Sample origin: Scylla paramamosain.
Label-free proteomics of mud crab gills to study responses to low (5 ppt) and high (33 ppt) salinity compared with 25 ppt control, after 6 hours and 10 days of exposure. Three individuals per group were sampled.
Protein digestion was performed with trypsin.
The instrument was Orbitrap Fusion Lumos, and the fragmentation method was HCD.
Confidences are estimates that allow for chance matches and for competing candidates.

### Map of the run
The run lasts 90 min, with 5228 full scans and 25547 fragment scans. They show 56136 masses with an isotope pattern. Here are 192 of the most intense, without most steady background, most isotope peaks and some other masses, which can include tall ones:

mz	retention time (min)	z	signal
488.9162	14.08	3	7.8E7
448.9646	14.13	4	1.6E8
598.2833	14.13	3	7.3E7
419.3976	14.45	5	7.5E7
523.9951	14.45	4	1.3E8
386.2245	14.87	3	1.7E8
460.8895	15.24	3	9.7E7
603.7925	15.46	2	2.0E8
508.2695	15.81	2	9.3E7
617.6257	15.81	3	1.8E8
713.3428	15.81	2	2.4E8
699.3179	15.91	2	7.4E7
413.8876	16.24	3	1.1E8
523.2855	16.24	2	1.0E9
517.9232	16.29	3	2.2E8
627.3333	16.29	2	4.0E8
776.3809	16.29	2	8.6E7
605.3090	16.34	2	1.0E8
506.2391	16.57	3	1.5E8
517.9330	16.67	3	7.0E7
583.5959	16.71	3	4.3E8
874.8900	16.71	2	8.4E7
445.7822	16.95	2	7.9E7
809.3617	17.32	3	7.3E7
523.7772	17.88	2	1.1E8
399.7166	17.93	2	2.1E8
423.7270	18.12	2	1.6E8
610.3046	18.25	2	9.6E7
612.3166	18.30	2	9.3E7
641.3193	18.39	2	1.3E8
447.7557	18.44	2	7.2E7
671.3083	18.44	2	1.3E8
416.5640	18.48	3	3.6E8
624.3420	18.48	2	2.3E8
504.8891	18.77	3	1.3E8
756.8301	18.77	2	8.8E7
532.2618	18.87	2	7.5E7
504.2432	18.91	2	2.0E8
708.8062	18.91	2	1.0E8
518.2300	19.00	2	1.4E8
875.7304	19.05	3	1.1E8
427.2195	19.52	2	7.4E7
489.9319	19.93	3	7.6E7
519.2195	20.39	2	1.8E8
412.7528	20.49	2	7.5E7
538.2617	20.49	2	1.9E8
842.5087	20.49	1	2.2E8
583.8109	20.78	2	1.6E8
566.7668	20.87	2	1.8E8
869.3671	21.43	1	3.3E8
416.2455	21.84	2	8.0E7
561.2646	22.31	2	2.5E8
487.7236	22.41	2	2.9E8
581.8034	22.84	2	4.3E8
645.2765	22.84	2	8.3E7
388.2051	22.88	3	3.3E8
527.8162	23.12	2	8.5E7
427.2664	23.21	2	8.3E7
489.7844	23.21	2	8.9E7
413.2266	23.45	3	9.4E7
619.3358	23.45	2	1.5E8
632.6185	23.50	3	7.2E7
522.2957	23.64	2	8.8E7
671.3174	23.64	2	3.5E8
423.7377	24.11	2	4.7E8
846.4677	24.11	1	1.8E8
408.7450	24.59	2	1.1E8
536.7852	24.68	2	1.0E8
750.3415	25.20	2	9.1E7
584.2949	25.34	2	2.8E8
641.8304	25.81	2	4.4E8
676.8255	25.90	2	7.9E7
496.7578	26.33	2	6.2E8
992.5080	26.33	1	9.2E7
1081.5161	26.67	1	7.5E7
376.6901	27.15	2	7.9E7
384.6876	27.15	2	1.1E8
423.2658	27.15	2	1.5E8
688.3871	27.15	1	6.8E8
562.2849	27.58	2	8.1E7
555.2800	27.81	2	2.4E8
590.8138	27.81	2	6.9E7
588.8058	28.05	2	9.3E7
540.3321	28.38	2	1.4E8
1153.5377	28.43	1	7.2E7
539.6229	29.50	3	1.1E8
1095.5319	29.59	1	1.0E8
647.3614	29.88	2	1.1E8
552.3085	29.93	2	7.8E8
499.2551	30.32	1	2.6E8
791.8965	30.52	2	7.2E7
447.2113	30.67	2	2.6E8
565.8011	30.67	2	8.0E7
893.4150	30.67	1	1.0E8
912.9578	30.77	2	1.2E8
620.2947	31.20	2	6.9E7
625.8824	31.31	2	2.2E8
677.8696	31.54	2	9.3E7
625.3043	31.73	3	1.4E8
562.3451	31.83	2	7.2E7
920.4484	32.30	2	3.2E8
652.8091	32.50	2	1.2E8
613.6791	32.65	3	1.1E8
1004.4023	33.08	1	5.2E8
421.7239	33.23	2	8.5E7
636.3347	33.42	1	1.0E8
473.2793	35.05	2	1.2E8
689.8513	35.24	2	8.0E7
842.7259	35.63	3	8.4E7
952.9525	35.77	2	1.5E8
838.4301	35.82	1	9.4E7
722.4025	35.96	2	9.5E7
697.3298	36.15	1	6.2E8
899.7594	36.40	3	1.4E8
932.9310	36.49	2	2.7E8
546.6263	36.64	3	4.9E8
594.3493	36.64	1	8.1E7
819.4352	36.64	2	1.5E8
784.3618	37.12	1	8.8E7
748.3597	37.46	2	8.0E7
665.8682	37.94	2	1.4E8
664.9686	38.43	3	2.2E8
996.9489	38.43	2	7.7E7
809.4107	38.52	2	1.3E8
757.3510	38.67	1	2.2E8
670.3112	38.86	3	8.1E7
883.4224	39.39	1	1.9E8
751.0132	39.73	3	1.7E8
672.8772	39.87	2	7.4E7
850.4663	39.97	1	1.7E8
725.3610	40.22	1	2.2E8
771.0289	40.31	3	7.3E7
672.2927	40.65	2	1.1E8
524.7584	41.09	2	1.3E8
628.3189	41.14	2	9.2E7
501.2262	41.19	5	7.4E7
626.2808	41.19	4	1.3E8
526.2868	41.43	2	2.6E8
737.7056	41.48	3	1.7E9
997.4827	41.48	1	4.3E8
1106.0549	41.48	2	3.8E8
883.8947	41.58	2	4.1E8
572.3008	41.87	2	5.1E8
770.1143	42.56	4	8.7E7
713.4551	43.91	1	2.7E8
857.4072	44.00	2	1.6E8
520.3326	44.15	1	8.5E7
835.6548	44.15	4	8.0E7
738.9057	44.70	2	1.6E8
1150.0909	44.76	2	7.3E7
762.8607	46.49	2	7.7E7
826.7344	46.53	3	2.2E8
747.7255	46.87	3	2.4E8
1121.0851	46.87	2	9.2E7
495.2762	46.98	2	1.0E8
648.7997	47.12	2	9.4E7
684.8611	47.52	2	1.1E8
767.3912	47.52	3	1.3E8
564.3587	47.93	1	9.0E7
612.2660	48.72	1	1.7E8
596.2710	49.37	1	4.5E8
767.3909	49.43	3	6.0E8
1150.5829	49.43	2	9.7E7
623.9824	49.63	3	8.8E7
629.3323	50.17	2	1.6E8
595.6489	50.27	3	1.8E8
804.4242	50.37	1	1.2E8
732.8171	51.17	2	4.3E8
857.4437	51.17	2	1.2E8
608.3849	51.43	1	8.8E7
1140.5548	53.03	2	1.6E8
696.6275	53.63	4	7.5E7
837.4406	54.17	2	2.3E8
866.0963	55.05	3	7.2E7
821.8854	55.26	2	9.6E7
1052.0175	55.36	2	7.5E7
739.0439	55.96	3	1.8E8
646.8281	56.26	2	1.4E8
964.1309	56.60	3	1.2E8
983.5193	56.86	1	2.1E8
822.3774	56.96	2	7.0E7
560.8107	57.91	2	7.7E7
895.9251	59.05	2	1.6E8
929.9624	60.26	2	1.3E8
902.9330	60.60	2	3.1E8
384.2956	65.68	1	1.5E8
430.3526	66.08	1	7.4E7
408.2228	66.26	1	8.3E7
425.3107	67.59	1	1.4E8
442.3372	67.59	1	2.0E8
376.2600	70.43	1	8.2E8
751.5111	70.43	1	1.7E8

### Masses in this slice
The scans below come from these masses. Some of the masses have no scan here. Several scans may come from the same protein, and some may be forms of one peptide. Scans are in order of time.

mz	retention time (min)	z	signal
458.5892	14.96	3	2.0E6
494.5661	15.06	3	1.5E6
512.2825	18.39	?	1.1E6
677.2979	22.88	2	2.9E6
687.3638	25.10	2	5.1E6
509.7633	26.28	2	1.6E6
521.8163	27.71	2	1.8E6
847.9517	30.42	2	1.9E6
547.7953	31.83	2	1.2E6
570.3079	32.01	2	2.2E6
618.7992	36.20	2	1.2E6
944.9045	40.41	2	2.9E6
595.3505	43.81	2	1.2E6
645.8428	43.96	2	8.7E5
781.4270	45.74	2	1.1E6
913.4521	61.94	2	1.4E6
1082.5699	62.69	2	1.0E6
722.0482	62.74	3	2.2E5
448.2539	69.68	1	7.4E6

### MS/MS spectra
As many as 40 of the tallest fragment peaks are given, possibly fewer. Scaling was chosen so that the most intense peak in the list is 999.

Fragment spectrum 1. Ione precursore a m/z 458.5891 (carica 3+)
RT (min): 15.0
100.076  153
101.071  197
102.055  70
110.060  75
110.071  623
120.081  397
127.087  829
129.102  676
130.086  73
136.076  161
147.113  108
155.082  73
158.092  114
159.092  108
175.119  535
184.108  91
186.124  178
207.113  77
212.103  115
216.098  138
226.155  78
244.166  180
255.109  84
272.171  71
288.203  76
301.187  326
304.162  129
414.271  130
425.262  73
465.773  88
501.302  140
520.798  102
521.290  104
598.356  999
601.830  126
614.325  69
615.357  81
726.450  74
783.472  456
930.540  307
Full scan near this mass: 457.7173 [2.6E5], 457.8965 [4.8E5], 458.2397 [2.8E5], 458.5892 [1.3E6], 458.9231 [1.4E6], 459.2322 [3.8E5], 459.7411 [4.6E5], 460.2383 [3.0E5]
Fragment assignments:
y1	147.113
y2	244.166
y3	301.187
y4	414.271
y5	501.302
y6	598.356
y7	726.450
y8	783.472
y9	930.540
y9++	465.773
y12++	601.830
b12++	614.325
y1-H2O	129.102
y1-NH3	130.086
y2-H2O	226.155
y10-H2O++	520.798
y10-NH3++	521.290
b2-NH3	212.103
internal GP-CO	127.087
internal GP	155.082
internal GK	186.124
internal SQ	216.098
immonium Q	101.071
immonium F	120.081
Proposed peptide: K(carb)GSQFGKPSIGPK
P(correct): 0.65
Not ruled out: (carb)-KGSQFGKPSIGPK [0.20]
These differ only in where the modification sits.
Protein: Transgelin (O3P69_015485, A0AAW0T5X2)

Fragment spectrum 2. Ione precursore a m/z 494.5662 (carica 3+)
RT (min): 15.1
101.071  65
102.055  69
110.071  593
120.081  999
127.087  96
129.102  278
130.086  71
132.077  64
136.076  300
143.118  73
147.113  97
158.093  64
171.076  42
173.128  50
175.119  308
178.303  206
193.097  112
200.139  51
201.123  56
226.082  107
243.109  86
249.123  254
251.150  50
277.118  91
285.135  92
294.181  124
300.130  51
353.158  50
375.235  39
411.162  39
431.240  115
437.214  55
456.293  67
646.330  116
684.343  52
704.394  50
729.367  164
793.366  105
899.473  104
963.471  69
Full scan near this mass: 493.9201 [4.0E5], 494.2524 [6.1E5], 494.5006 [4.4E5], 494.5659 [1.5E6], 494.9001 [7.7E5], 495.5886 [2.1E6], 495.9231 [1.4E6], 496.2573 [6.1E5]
Fragment assignments:
y1	147.113
y2	294.181
y3	431.240
y5	646.330
y6	793.366
y8	963.471
b2	277.118
y1-H2O	129.102
y1-NH3	130.086
y6-CH4SO	729.367
y8-CH4SO	899.473
a2	249.123
internal NQ	243.109
internal HF	285.135
internal NQG	300.130
internal SQH	353.158
immonium Q	101.071
immonium E	102.055
immonium H	110.071
immonium F	120.081
Proposed peptide: FENQGIM(ox)SQHFK
P(correct): 0.99
Not ruled out: none in contention
Protein: FAD-binding FR-type domain-containing protein (O3P69_005147, A0AAW0UE41)

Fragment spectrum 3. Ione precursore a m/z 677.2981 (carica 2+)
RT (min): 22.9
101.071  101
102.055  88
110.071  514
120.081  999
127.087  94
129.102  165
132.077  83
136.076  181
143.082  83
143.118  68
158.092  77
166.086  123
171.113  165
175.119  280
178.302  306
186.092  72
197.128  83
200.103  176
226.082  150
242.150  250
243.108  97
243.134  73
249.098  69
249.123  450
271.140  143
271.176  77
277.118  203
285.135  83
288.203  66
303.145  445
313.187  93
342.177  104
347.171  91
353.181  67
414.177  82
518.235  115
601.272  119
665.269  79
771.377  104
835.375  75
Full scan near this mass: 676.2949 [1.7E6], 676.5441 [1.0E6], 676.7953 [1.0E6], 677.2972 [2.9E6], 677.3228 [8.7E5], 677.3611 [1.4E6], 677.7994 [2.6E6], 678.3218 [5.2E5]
Compared with scan 2, this peptide measures about 128.10 Da lighter. Shared peaks include that scan's b2. Shifted by that mass: that scan's y2 to 166.086 (y1 here), y3 to 303.145 (y2 here), y5 to 518.235 (y4 here), y6 to 665.269 (y5 here), y8 to 835.375 (y7 here).
Fragment assignments:
y1	166.086
y2	303.145
y4	518.235
y5	665.269
y7	835.375
b2	277.118
y2-H2O	285.135
y3-NH3	414.177
y5-CH4SO	601.272
y7-CH4SO	771.377
a2	249.123
internal GI-CO	143.118
internal GI	171.113
internal NQ	243.108
immonium Q	101.071
immonium E	102.055
immonium H	110.071
immonium F	120.081
Proposed peptide: FENQGIM(ox)SQHF
P(correct): 0.99
Not ruled out: none in contention
Protein: FAD-binding FR-type domain-containing protein (O3P69_005147, A0AAW0UE41)

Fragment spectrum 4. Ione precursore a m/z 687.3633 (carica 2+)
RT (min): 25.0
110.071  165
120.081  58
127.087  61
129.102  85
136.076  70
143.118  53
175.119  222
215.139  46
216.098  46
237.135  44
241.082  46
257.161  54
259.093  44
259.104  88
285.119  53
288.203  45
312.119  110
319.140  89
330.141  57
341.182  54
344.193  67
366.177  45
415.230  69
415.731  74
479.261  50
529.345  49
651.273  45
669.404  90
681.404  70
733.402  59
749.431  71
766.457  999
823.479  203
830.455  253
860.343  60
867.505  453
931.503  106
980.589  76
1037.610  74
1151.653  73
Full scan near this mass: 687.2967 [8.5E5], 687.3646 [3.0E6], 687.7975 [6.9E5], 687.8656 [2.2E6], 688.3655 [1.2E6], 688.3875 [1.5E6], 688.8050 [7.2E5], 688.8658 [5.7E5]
Fragment assignments:
y1	175.119
y2	288.203
y4	529.345
y6	733.402
y7	830.455
y7++	415.731
y8	931.503
b3	216.098
b5	330.141
y6-CH4SO	669.404
y7-CH4SO	766.457
y8-CH4SO	867.505
y9-CH4SO	980.589
y10-CH4SO	1037.610
y12-CH4SO	1151.653
internal SGGG	259.104
Proposed peptide: ASGGGITPGM(ox)QLIR
P(correct): 0.90
Not ruled out: ASGGGITP(ox)GMQLIR [0.10]
These differ only in where the modification sits.
Protein: FAD-binding FR-type domain-containing protein (O3P69_005147, A0AAW0UE41)

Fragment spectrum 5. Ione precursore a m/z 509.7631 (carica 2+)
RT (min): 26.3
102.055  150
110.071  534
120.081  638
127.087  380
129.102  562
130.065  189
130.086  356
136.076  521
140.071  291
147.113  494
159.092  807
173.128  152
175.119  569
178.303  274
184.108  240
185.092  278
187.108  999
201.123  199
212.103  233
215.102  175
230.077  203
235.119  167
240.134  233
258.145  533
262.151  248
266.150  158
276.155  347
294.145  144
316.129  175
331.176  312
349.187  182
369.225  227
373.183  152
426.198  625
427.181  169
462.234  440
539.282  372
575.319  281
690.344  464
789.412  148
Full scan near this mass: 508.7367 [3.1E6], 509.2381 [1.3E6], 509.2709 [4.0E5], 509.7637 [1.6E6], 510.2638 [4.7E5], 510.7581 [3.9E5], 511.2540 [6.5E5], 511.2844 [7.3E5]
Fragment assignments:
y1	147.113
y2	276.155
y3	462.234
y4	575.319
y5	690.344
y6	789.412
y1-H2O	129.102
y1-NH3	130.086
y2-H2O	258.145
b2-H2O	212.103
b4-H2O	426.198
b4-NH3	427.181
b5-H2O	539.282
immonium E	102.055
immonium W	159.092
Proposed peptide: QTVDLWEK
P(correct): 0.99
Not ruled out: none in contention
Protein: Transgelin (O3P69_015485, A0AAW0T5X2)

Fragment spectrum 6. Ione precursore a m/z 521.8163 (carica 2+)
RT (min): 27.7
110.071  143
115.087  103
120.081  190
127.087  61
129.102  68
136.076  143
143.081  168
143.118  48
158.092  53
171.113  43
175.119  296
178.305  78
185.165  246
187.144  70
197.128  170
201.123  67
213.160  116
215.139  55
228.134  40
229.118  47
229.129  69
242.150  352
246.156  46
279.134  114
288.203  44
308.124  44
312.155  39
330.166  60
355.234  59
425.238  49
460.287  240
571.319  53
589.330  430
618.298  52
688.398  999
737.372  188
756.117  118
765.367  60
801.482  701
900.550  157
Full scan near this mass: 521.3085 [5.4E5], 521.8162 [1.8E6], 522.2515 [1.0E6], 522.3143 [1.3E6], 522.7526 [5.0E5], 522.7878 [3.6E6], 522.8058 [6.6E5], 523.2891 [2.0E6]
Fragment assignments:
y1	175.119
y2	246.156
y4	460.287
y5	589.330
y6	688.398
y7	801.482
y8	900.550
b2	143.081
b3	242.150
b4	355.234
y1-NH3	158.092
y2-NH3	229.129
y5-H2O	571.319
a2	115.087
internal AV-CO	143.118
internal AV	171.113
internal VI-CO	185.165
internal TI-CO	187.144
internal TI-H2O	197.128
internal VE-CO	201.123
internal VI	213.160
internal TI	215.139
internal VE	229.118
internal VET-H2O	312.155
internal VET	330.166
Proposed peptide: AAVIVETIAR
P(correct): 0.99
Not ruled out: none in contention
Protein: FAD-binding FR-type domain-containing protein (O3P69_005147, A0AAW0UE41)

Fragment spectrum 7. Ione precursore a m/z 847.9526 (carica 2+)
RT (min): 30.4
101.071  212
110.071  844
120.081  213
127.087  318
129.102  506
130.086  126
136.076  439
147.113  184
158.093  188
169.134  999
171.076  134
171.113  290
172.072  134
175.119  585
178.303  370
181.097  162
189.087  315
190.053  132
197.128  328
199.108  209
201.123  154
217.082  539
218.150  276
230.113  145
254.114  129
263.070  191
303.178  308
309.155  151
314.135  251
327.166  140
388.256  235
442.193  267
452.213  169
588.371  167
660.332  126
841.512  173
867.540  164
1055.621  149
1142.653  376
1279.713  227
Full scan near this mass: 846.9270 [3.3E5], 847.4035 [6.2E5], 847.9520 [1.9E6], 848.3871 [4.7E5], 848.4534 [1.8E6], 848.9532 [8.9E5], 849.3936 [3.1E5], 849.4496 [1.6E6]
Fragment assignments:
y1	147.113
y2	218.150
y4	388.256
y6	588.371
y9	841.512
b2	217.082
b3	314.135
y1-H2O	129.102
y1-NH3	130.086
y2-NH3	201.123
a2	189.087
internal PTQ-H2O	309.155
internal PTQ	327.166
internal PTQD	442.193
immonium Q	101.071
Proposed peptide: SEPVPTQDGPVTVAVAK
P(correct): 0.90
Not ruled out: none in contention
Protein: Protein disulfide-isomerase (O3P69_001860, A0AAW0V432)

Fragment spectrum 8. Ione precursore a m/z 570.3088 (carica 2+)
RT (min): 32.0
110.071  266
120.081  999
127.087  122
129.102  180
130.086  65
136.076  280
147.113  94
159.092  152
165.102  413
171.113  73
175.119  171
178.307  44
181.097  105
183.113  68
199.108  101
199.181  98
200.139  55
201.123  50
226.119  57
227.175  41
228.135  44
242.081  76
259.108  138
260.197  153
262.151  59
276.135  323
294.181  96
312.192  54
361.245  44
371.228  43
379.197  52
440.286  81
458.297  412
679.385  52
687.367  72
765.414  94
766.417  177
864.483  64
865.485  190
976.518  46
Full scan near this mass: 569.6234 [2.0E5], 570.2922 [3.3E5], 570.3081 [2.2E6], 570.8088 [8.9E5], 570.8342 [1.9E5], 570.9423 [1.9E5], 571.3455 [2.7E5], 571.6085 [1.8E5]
Fragment assignments:
y1	147.113
y2	260.197
y3	361.245
y4	458.297
y7	765.414
y8	864.483
b2	276.135
y1-H2O	129.102
y1-NH3	130.086
y4-H2O	440.286
b2-NH3	259.108
internal PT-CO	171.113
internal PT-H2O	181.097
internal PT	199.108
internal QV-CO	200.139
internal QV	228.135
internal PTL-H2O	294.181
internal PTL	312.192
immonium F	120.081
immonium Y	136.076
Proposed peptide: FQVSGYPTLK
P(correct): 0.99
Not ruled out: none in contention
Protein: Protein disulfide-isomerase (O3P69_001860, A0AAW0V432)

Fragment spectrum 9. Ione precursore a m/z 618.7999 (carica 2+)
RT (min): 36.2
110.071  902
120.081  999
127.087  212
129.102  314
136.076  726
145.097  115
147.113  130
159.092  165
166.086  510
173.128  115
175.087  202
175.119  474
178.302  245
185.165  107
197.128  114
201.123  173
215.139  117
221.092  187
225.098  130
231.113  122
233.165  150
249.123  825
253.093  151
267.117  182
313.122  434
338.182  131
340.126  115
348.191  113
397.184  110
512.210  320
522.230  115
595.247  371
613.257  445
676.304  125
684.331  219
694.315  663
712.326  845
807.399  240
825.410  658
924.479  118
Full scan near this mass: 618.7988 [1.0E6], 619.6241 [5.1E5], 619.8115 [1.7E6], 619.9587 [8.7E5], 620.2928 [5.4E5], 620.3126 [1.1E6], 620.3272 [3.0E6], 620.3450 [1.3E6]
Fragment assignments:
y1	166.086
y2	313.122
b4	397.184
b5	512.210
b6	613.257
b7	712.326
b8	825.410
b9	924.479
y2-CH4SO	249.123
y3-CH4SO	348.191
b6-H2O	595.247
b7-H2O	694.315
b8-H2O	807.399
a2	145.097
a7	684.331
internal TV-CO	173.128
internal TV	201.123
internal SH	225.098
internal HD	253.093
internal SHD	340.126
immonium H	110.071
immonium F	120.081
Proposed peptide: TASHDTVLVM(ox)F
P(correct): 0.99
Not ruled out: none in contention
Protein: Protein disulfide-isomerase (O3P69_001860, A0AAW0V432)

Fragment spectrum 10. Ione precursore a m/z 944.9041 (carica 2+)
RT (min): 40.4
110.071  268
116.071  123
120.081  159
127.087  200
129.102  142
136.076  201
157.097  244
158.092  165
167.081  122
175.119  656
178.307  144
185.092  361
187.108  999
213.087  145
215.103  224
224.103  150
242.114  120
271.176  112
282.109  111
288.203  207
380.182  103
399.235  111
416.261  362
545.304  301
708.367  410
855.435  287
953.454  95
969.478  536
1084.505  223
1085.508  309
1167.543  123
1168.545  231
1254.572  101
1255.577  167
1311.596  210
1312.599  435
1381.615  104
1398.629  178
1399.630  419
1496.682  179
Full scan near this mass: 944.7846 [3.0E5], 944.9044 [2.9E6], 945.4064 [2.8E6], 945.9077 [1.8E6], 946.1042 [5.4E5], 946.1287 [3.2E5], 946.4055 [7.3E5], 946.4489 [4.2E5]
Fragment assignments:
y1	175.119
y2	288.203
y3	416.261
y4	545.304
y5	708.367
y6	855.435
y7	969.478
y8	1084.505
b2	215.103
y1-NH3	158.092
y2-NH3	271.176
y3-NH3	399.235
y9-CH4SO	1167.543
y10-CH4SO	1254.572
y11-CH4SO	1311.596
y12-CH4SO	1398.629
a2	187.108
internal PS-CO	157.097
internal PS-H2O	167.081
internal PS	185.092
internal DP	213.087
internal PSG-H2O	224.103
internal PSG	242.114
immonium F	120.081
immonium Y	136.076
Proposed peptide: DVDPSGSM(ox)DNFYEQLR
P(correct): 0.99
Not ruled out: none in contention
Protein: Transgelin (O3P69_015485, A0AAW0T5X2)

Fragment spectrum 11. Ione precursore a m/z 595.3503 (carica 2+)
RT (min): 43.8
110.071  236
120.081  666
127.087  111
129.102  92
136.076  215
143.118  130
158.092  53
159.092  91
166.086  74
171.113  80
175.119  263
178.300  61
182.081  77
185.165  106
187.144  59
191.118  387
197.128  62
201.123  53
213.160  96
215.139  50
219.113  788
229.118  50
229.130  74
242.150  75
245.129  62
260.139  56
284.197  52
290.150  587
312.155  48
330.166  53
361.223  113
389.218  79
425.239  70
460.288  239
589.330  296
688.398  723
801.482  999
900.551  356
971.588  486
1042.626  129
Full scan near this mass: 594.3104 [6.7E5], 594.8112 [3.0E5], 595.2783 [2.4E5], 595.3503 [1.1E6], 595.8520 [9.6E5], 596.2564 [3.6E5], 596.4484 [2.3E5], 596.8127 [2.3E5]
Relative to scan 6, the neutral mass is about 147.07 Da heavier. Shared peaks include scan 6's y1, y4, y5, y6, y7 and y8. Shifted by that mass: that scan's b2 to 290.150 (b3 here), b3 to 389.218 (b4 here).
Fragment assignments:
y1	175.119
y4	460.288
y5	589.330
y6	688.398
y7	801.482
y8	900.551
y9	971.588
y10	1042.626
b2	219.113
b3	290.150
b4	389.218
y1-NH3	158.092
y2-NH3	229.130
a2	191.118
a4	361.223
internal AV-CO	143.118
internal AV	171.113
internal VI-CO	185.165
internal TI-CO	187.144
internal TI-H2O	197.128
internal VE-CO	201.123
internal VI	213.160
internal TI	215.139
internal VE	229.118
internal AAV	242.150
internal AVI	284.197
internal VET-H2O	312.155
internal VET	330.166
immonium F	120.081
Proposed peptide: FAAVIVETIAR
P(correct): 0.99
Not ruled out: none in contention
Protein: FAD-binding FR-type domain-containing protein (O3P69_005147, A0AAW0UE41)

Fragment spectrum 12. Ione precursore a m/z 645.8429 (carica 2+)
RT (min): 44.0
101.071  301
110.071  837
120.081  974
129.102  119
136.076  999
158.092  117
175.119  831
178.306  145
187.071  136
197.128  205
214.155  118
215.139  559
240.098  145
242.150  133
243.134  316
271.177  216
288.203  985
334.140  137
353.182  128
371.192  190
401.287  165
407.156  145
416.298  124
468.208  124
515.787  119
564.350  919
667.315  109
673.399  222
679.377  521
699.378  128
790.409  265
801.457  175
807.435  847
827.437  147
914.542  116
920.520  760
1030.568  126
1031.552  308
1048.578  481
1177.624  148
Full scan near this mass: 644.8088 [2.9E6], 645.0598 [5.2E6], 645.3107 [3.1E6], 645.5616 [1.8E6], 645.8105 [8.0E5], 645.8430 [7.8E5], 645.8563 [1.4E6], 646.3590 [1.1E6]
Fragment assignments: no assignments
Proposed peptide: none found

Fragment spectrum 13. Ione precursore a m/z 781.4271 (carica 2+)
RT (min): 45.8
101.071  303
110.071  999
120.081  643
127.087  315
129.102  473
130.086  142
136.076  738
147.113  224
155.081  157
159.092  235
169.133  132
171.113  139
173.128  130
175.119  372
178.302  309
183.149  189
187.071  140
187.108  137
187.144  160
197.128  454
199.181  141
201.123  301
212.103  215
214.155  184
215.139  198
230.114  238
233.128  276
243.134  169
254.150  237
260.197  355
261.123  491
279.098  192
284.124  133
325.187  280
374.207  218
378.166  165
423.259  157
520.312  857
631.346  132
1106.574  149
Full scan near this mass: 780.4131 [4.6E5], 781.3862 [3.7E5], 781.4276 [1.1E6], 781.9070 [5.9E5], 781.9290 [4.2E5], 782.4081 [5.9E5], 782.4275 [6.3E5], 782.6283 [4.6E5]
Fragment assignments:
y1	147.113
y2	260.197
y3	423.259
y4	520.312
y10	1106.574
b2	215.139
y1-H2O	129.102
y1-NH3	130.086
y5-H2O	631.346
b2-H2O	197.128
b3-H2O	325.187
a2	187.144
internal PYL	374.207
immonium Q	101.071
immonium Y	136.076
Proposed peptide: LTQLSAGELEPYLK
P(correct): 0.90
Not ruled out: none in contention
Protein: Protein disulfide-isomerase (O3P69_001860, A0AAW0V432)

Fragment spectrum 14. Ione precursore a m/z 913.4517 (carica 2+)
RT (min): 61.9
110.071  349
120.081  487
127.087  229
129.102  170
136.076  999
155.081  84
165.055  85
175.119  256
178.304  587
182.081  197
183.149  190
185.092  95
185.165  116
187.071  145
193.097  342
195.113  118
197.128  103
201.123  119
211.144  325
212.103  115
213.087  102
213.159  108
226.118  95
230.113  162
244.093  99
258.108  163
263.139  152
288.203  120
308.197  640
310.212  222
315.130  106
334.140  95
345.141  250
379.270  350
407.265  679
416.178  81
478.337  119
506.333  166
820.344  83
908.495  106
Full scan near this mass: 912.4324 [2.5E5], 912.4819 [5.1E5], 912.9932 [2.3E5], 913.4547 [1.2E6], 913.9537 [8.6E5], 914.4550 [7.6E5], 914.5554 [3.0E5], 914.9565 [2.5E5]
Fragment assignments:
y1	182.081
b2	230.113
b3	345.141
b4	416.178
b8	820.344
b2-H2O	212.103
b2-NH3	213.087
internal DAA	258.108
internal PPL	308.197
internal PLV	310.212
internal QDA	315.130
internal GEF	334.140
internal VPPL	407.265
internal PPLVV	506.333
immonium F	120.081
immonium Y	136.076
Proposed peptide: TQDAAGEFVPPLVVGYY
P(correct): 0.65
Not ruled out: none in contention
Protein: Protein disulfide-isomerase (O3P69_001860, A0AAW0V432), if the peptide is right

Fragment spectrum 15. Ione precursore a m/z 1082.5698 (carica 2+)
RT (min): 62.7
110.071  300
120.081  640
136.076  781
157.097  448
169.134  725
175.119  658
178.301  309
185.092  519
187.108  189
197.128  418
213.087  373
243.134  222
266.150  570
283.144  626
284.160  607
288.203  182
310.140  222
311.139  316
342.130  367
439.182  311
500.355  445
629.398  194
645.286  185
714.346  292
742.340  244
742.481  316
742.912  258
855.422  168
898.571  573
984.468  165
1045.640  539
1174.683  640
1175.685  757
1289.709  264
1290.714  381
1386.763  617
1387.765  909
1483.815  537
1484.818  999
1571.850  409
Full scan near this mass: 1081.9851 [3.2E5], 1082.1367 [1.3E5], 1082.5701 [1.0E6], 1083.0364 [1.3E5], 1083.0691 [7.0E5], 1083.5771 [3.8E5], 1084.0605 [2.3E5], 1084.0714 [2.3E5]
Fragment assignments:
y1	175.119
y2	288.203
y4	500.355
y5	629.398
y6	742.481
y8	898.571
y9	1045.640
y10	1174.683
y11	1289.709
y12	1386.763
y13	1483.815
b2	311.139
a2	283.144
internal GV	157.097
internal PV-CO	169.134
internal SP	185.092
internal VS	187.108
internal PV	197.128
internal PD	213.087
internal IE	243.134
internal SPV-H2O	266.150
internal SPV	284.160
internal PPD	310.140
internal PDE	342.130
internal PPDE	439.182
internal PDEFGV	645.286
immonium F	120.081
immonium Y	136.076
y10 iso1	1175.685
y11 iso1	1290.714
y12 iso1	1387.765
Proposed peptide: YFSPVSPPDEFGVIELVLR
P(correct): 0.98
Not ruled out: none in contention
Protein: FAD-binding FR-type domain-containing protein (O3P69_005147, A0AAW0UE41)

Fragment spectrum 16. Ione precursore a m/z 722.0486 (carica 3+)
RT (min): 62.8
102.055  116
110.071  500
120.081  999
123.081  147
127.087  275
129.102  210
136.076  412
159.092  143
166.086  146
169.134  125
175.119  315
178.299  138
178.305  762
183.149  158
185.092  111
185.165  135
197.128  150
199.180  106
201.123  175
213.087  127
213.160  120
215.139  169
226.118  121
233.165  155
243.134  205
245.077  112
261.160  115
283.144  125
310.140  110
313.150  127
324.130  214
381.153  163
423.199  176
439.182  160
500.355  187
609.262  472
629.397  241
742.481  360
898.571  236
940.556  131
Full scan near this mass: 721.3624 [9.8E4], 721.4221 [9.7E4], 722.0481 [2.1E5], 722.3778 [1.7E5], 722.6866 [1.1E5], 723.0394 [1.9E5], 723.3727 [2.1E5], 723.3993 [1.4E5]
Same neutral mass as scan 15, at another charge and at about the same time. Shared peaks include that scan's y1, y4, y5, y6 and y8.
Fragment assignments:
y1	175.119
y4	500.355
y5	629.397
y6	742.481
y8	898.571
a2	283.144
internal PPD	310.140
internal PPDE	439.182
immonium E	102.055
immonium F	120.081
immonium Y	136.076
Proposed peptide: YFSPVSPPDEFGVIELVLR
P(correct): 0.90
Not ruled out: none in contention
Protein: FAD-binding FR-type domain-containing protein (O3P69_005147, A0AAW0UE41)

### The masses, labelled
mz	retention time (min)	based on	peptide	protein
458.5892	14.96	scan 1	K(carb)GSQFGKPSIGPK (site uncertain)	Transgelin (A0AAW0T5X2)
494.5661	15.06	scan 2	FENQGIM(ox)SQHFK	FAD-binding FR-type domain-containing protein (A0AAW0UE41)
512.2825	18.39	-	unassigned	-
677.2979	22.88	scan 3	FENQGIM(ox)SQHF	FAD-binding FR-type domain-containing protein (A0AAW0UE41)
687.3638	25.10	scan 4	ASGGGITPGM(ox)QLIR (site uncertain)	FAD-binding FR-type domain-containing protein (A0AAW0UE41)
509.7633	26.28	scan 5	QTVDLWEK	Transgelin (A0AAW0T5X2)
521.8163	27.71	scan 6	AAVIVETIAR	FAD-binding FR-type domain-containing protein (A0AAW0UE41)
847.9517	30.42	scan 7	SEPVPTQDGPVTVAVAK	Protein disulfide-isomerase (A0AAW0V432)
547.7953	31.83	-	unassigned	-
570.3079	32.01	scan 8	FQVSGYPTLK	Protein disulfide-isomerase (A0AAW0V432)
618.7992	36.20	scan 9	TASHDTVLVM(ox)F	Protein disulfide-isomerase (A0AAW0V432)
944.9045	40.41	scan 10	DVDPSGSM(ox)DNFYEQLR	Transgelin (A0AAW0T5X2)
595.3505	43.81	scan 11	FAAVIVETIAR	FAD-binding FR-type domain-containing protein (A0AAW0UE41)
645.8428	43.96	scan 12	unassigned	-
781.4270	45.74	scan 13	LTQLSAGELEPYLK	Protein disulfide-isomerase (A0AAW0V432)
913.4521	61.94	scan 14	TQDAAGEFVPPLVVGYY (uncertain)	Protein disulfide-isomerase (A0AAW0V432), if the peptide is right
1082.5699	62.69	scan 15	YFSPVSPPDEFGVIELVLR	FAD-binding FR-type domain-containing protein (A0AAW0UE41)
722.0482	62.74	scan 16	YFSPVSPPDEFGVIELVLR	FAD-binding FR-type domain-containing protein (A0AAW0UE41)
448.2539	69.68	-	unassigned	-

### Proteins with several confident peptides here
- Scans 1, 5 and 10: 3 peptides of Transgelin (O3P69_015485, A0AAW0T5X2). These scans cover residues 40-55, 107-114 and 130-142 of its 186 residues.
- Scans 2, 3, 4, 6, 11, 15 and 16: 6 peptides of FAD-binding FR-type domain-containing protein (O3P69_005147, A0AAW0UE41). These scans cover residues 85-95, 560-590 and 621-634 of its 769 residues.
- Scans 7, 8, 9 and 13: 4 peptides of Protein disulfide-isomerase (O3P69_001860, A0AAW0V432). These scans cover residues 34-44, 91-100 and 338-368 of its 483 residues. Scan 14 may belong here too.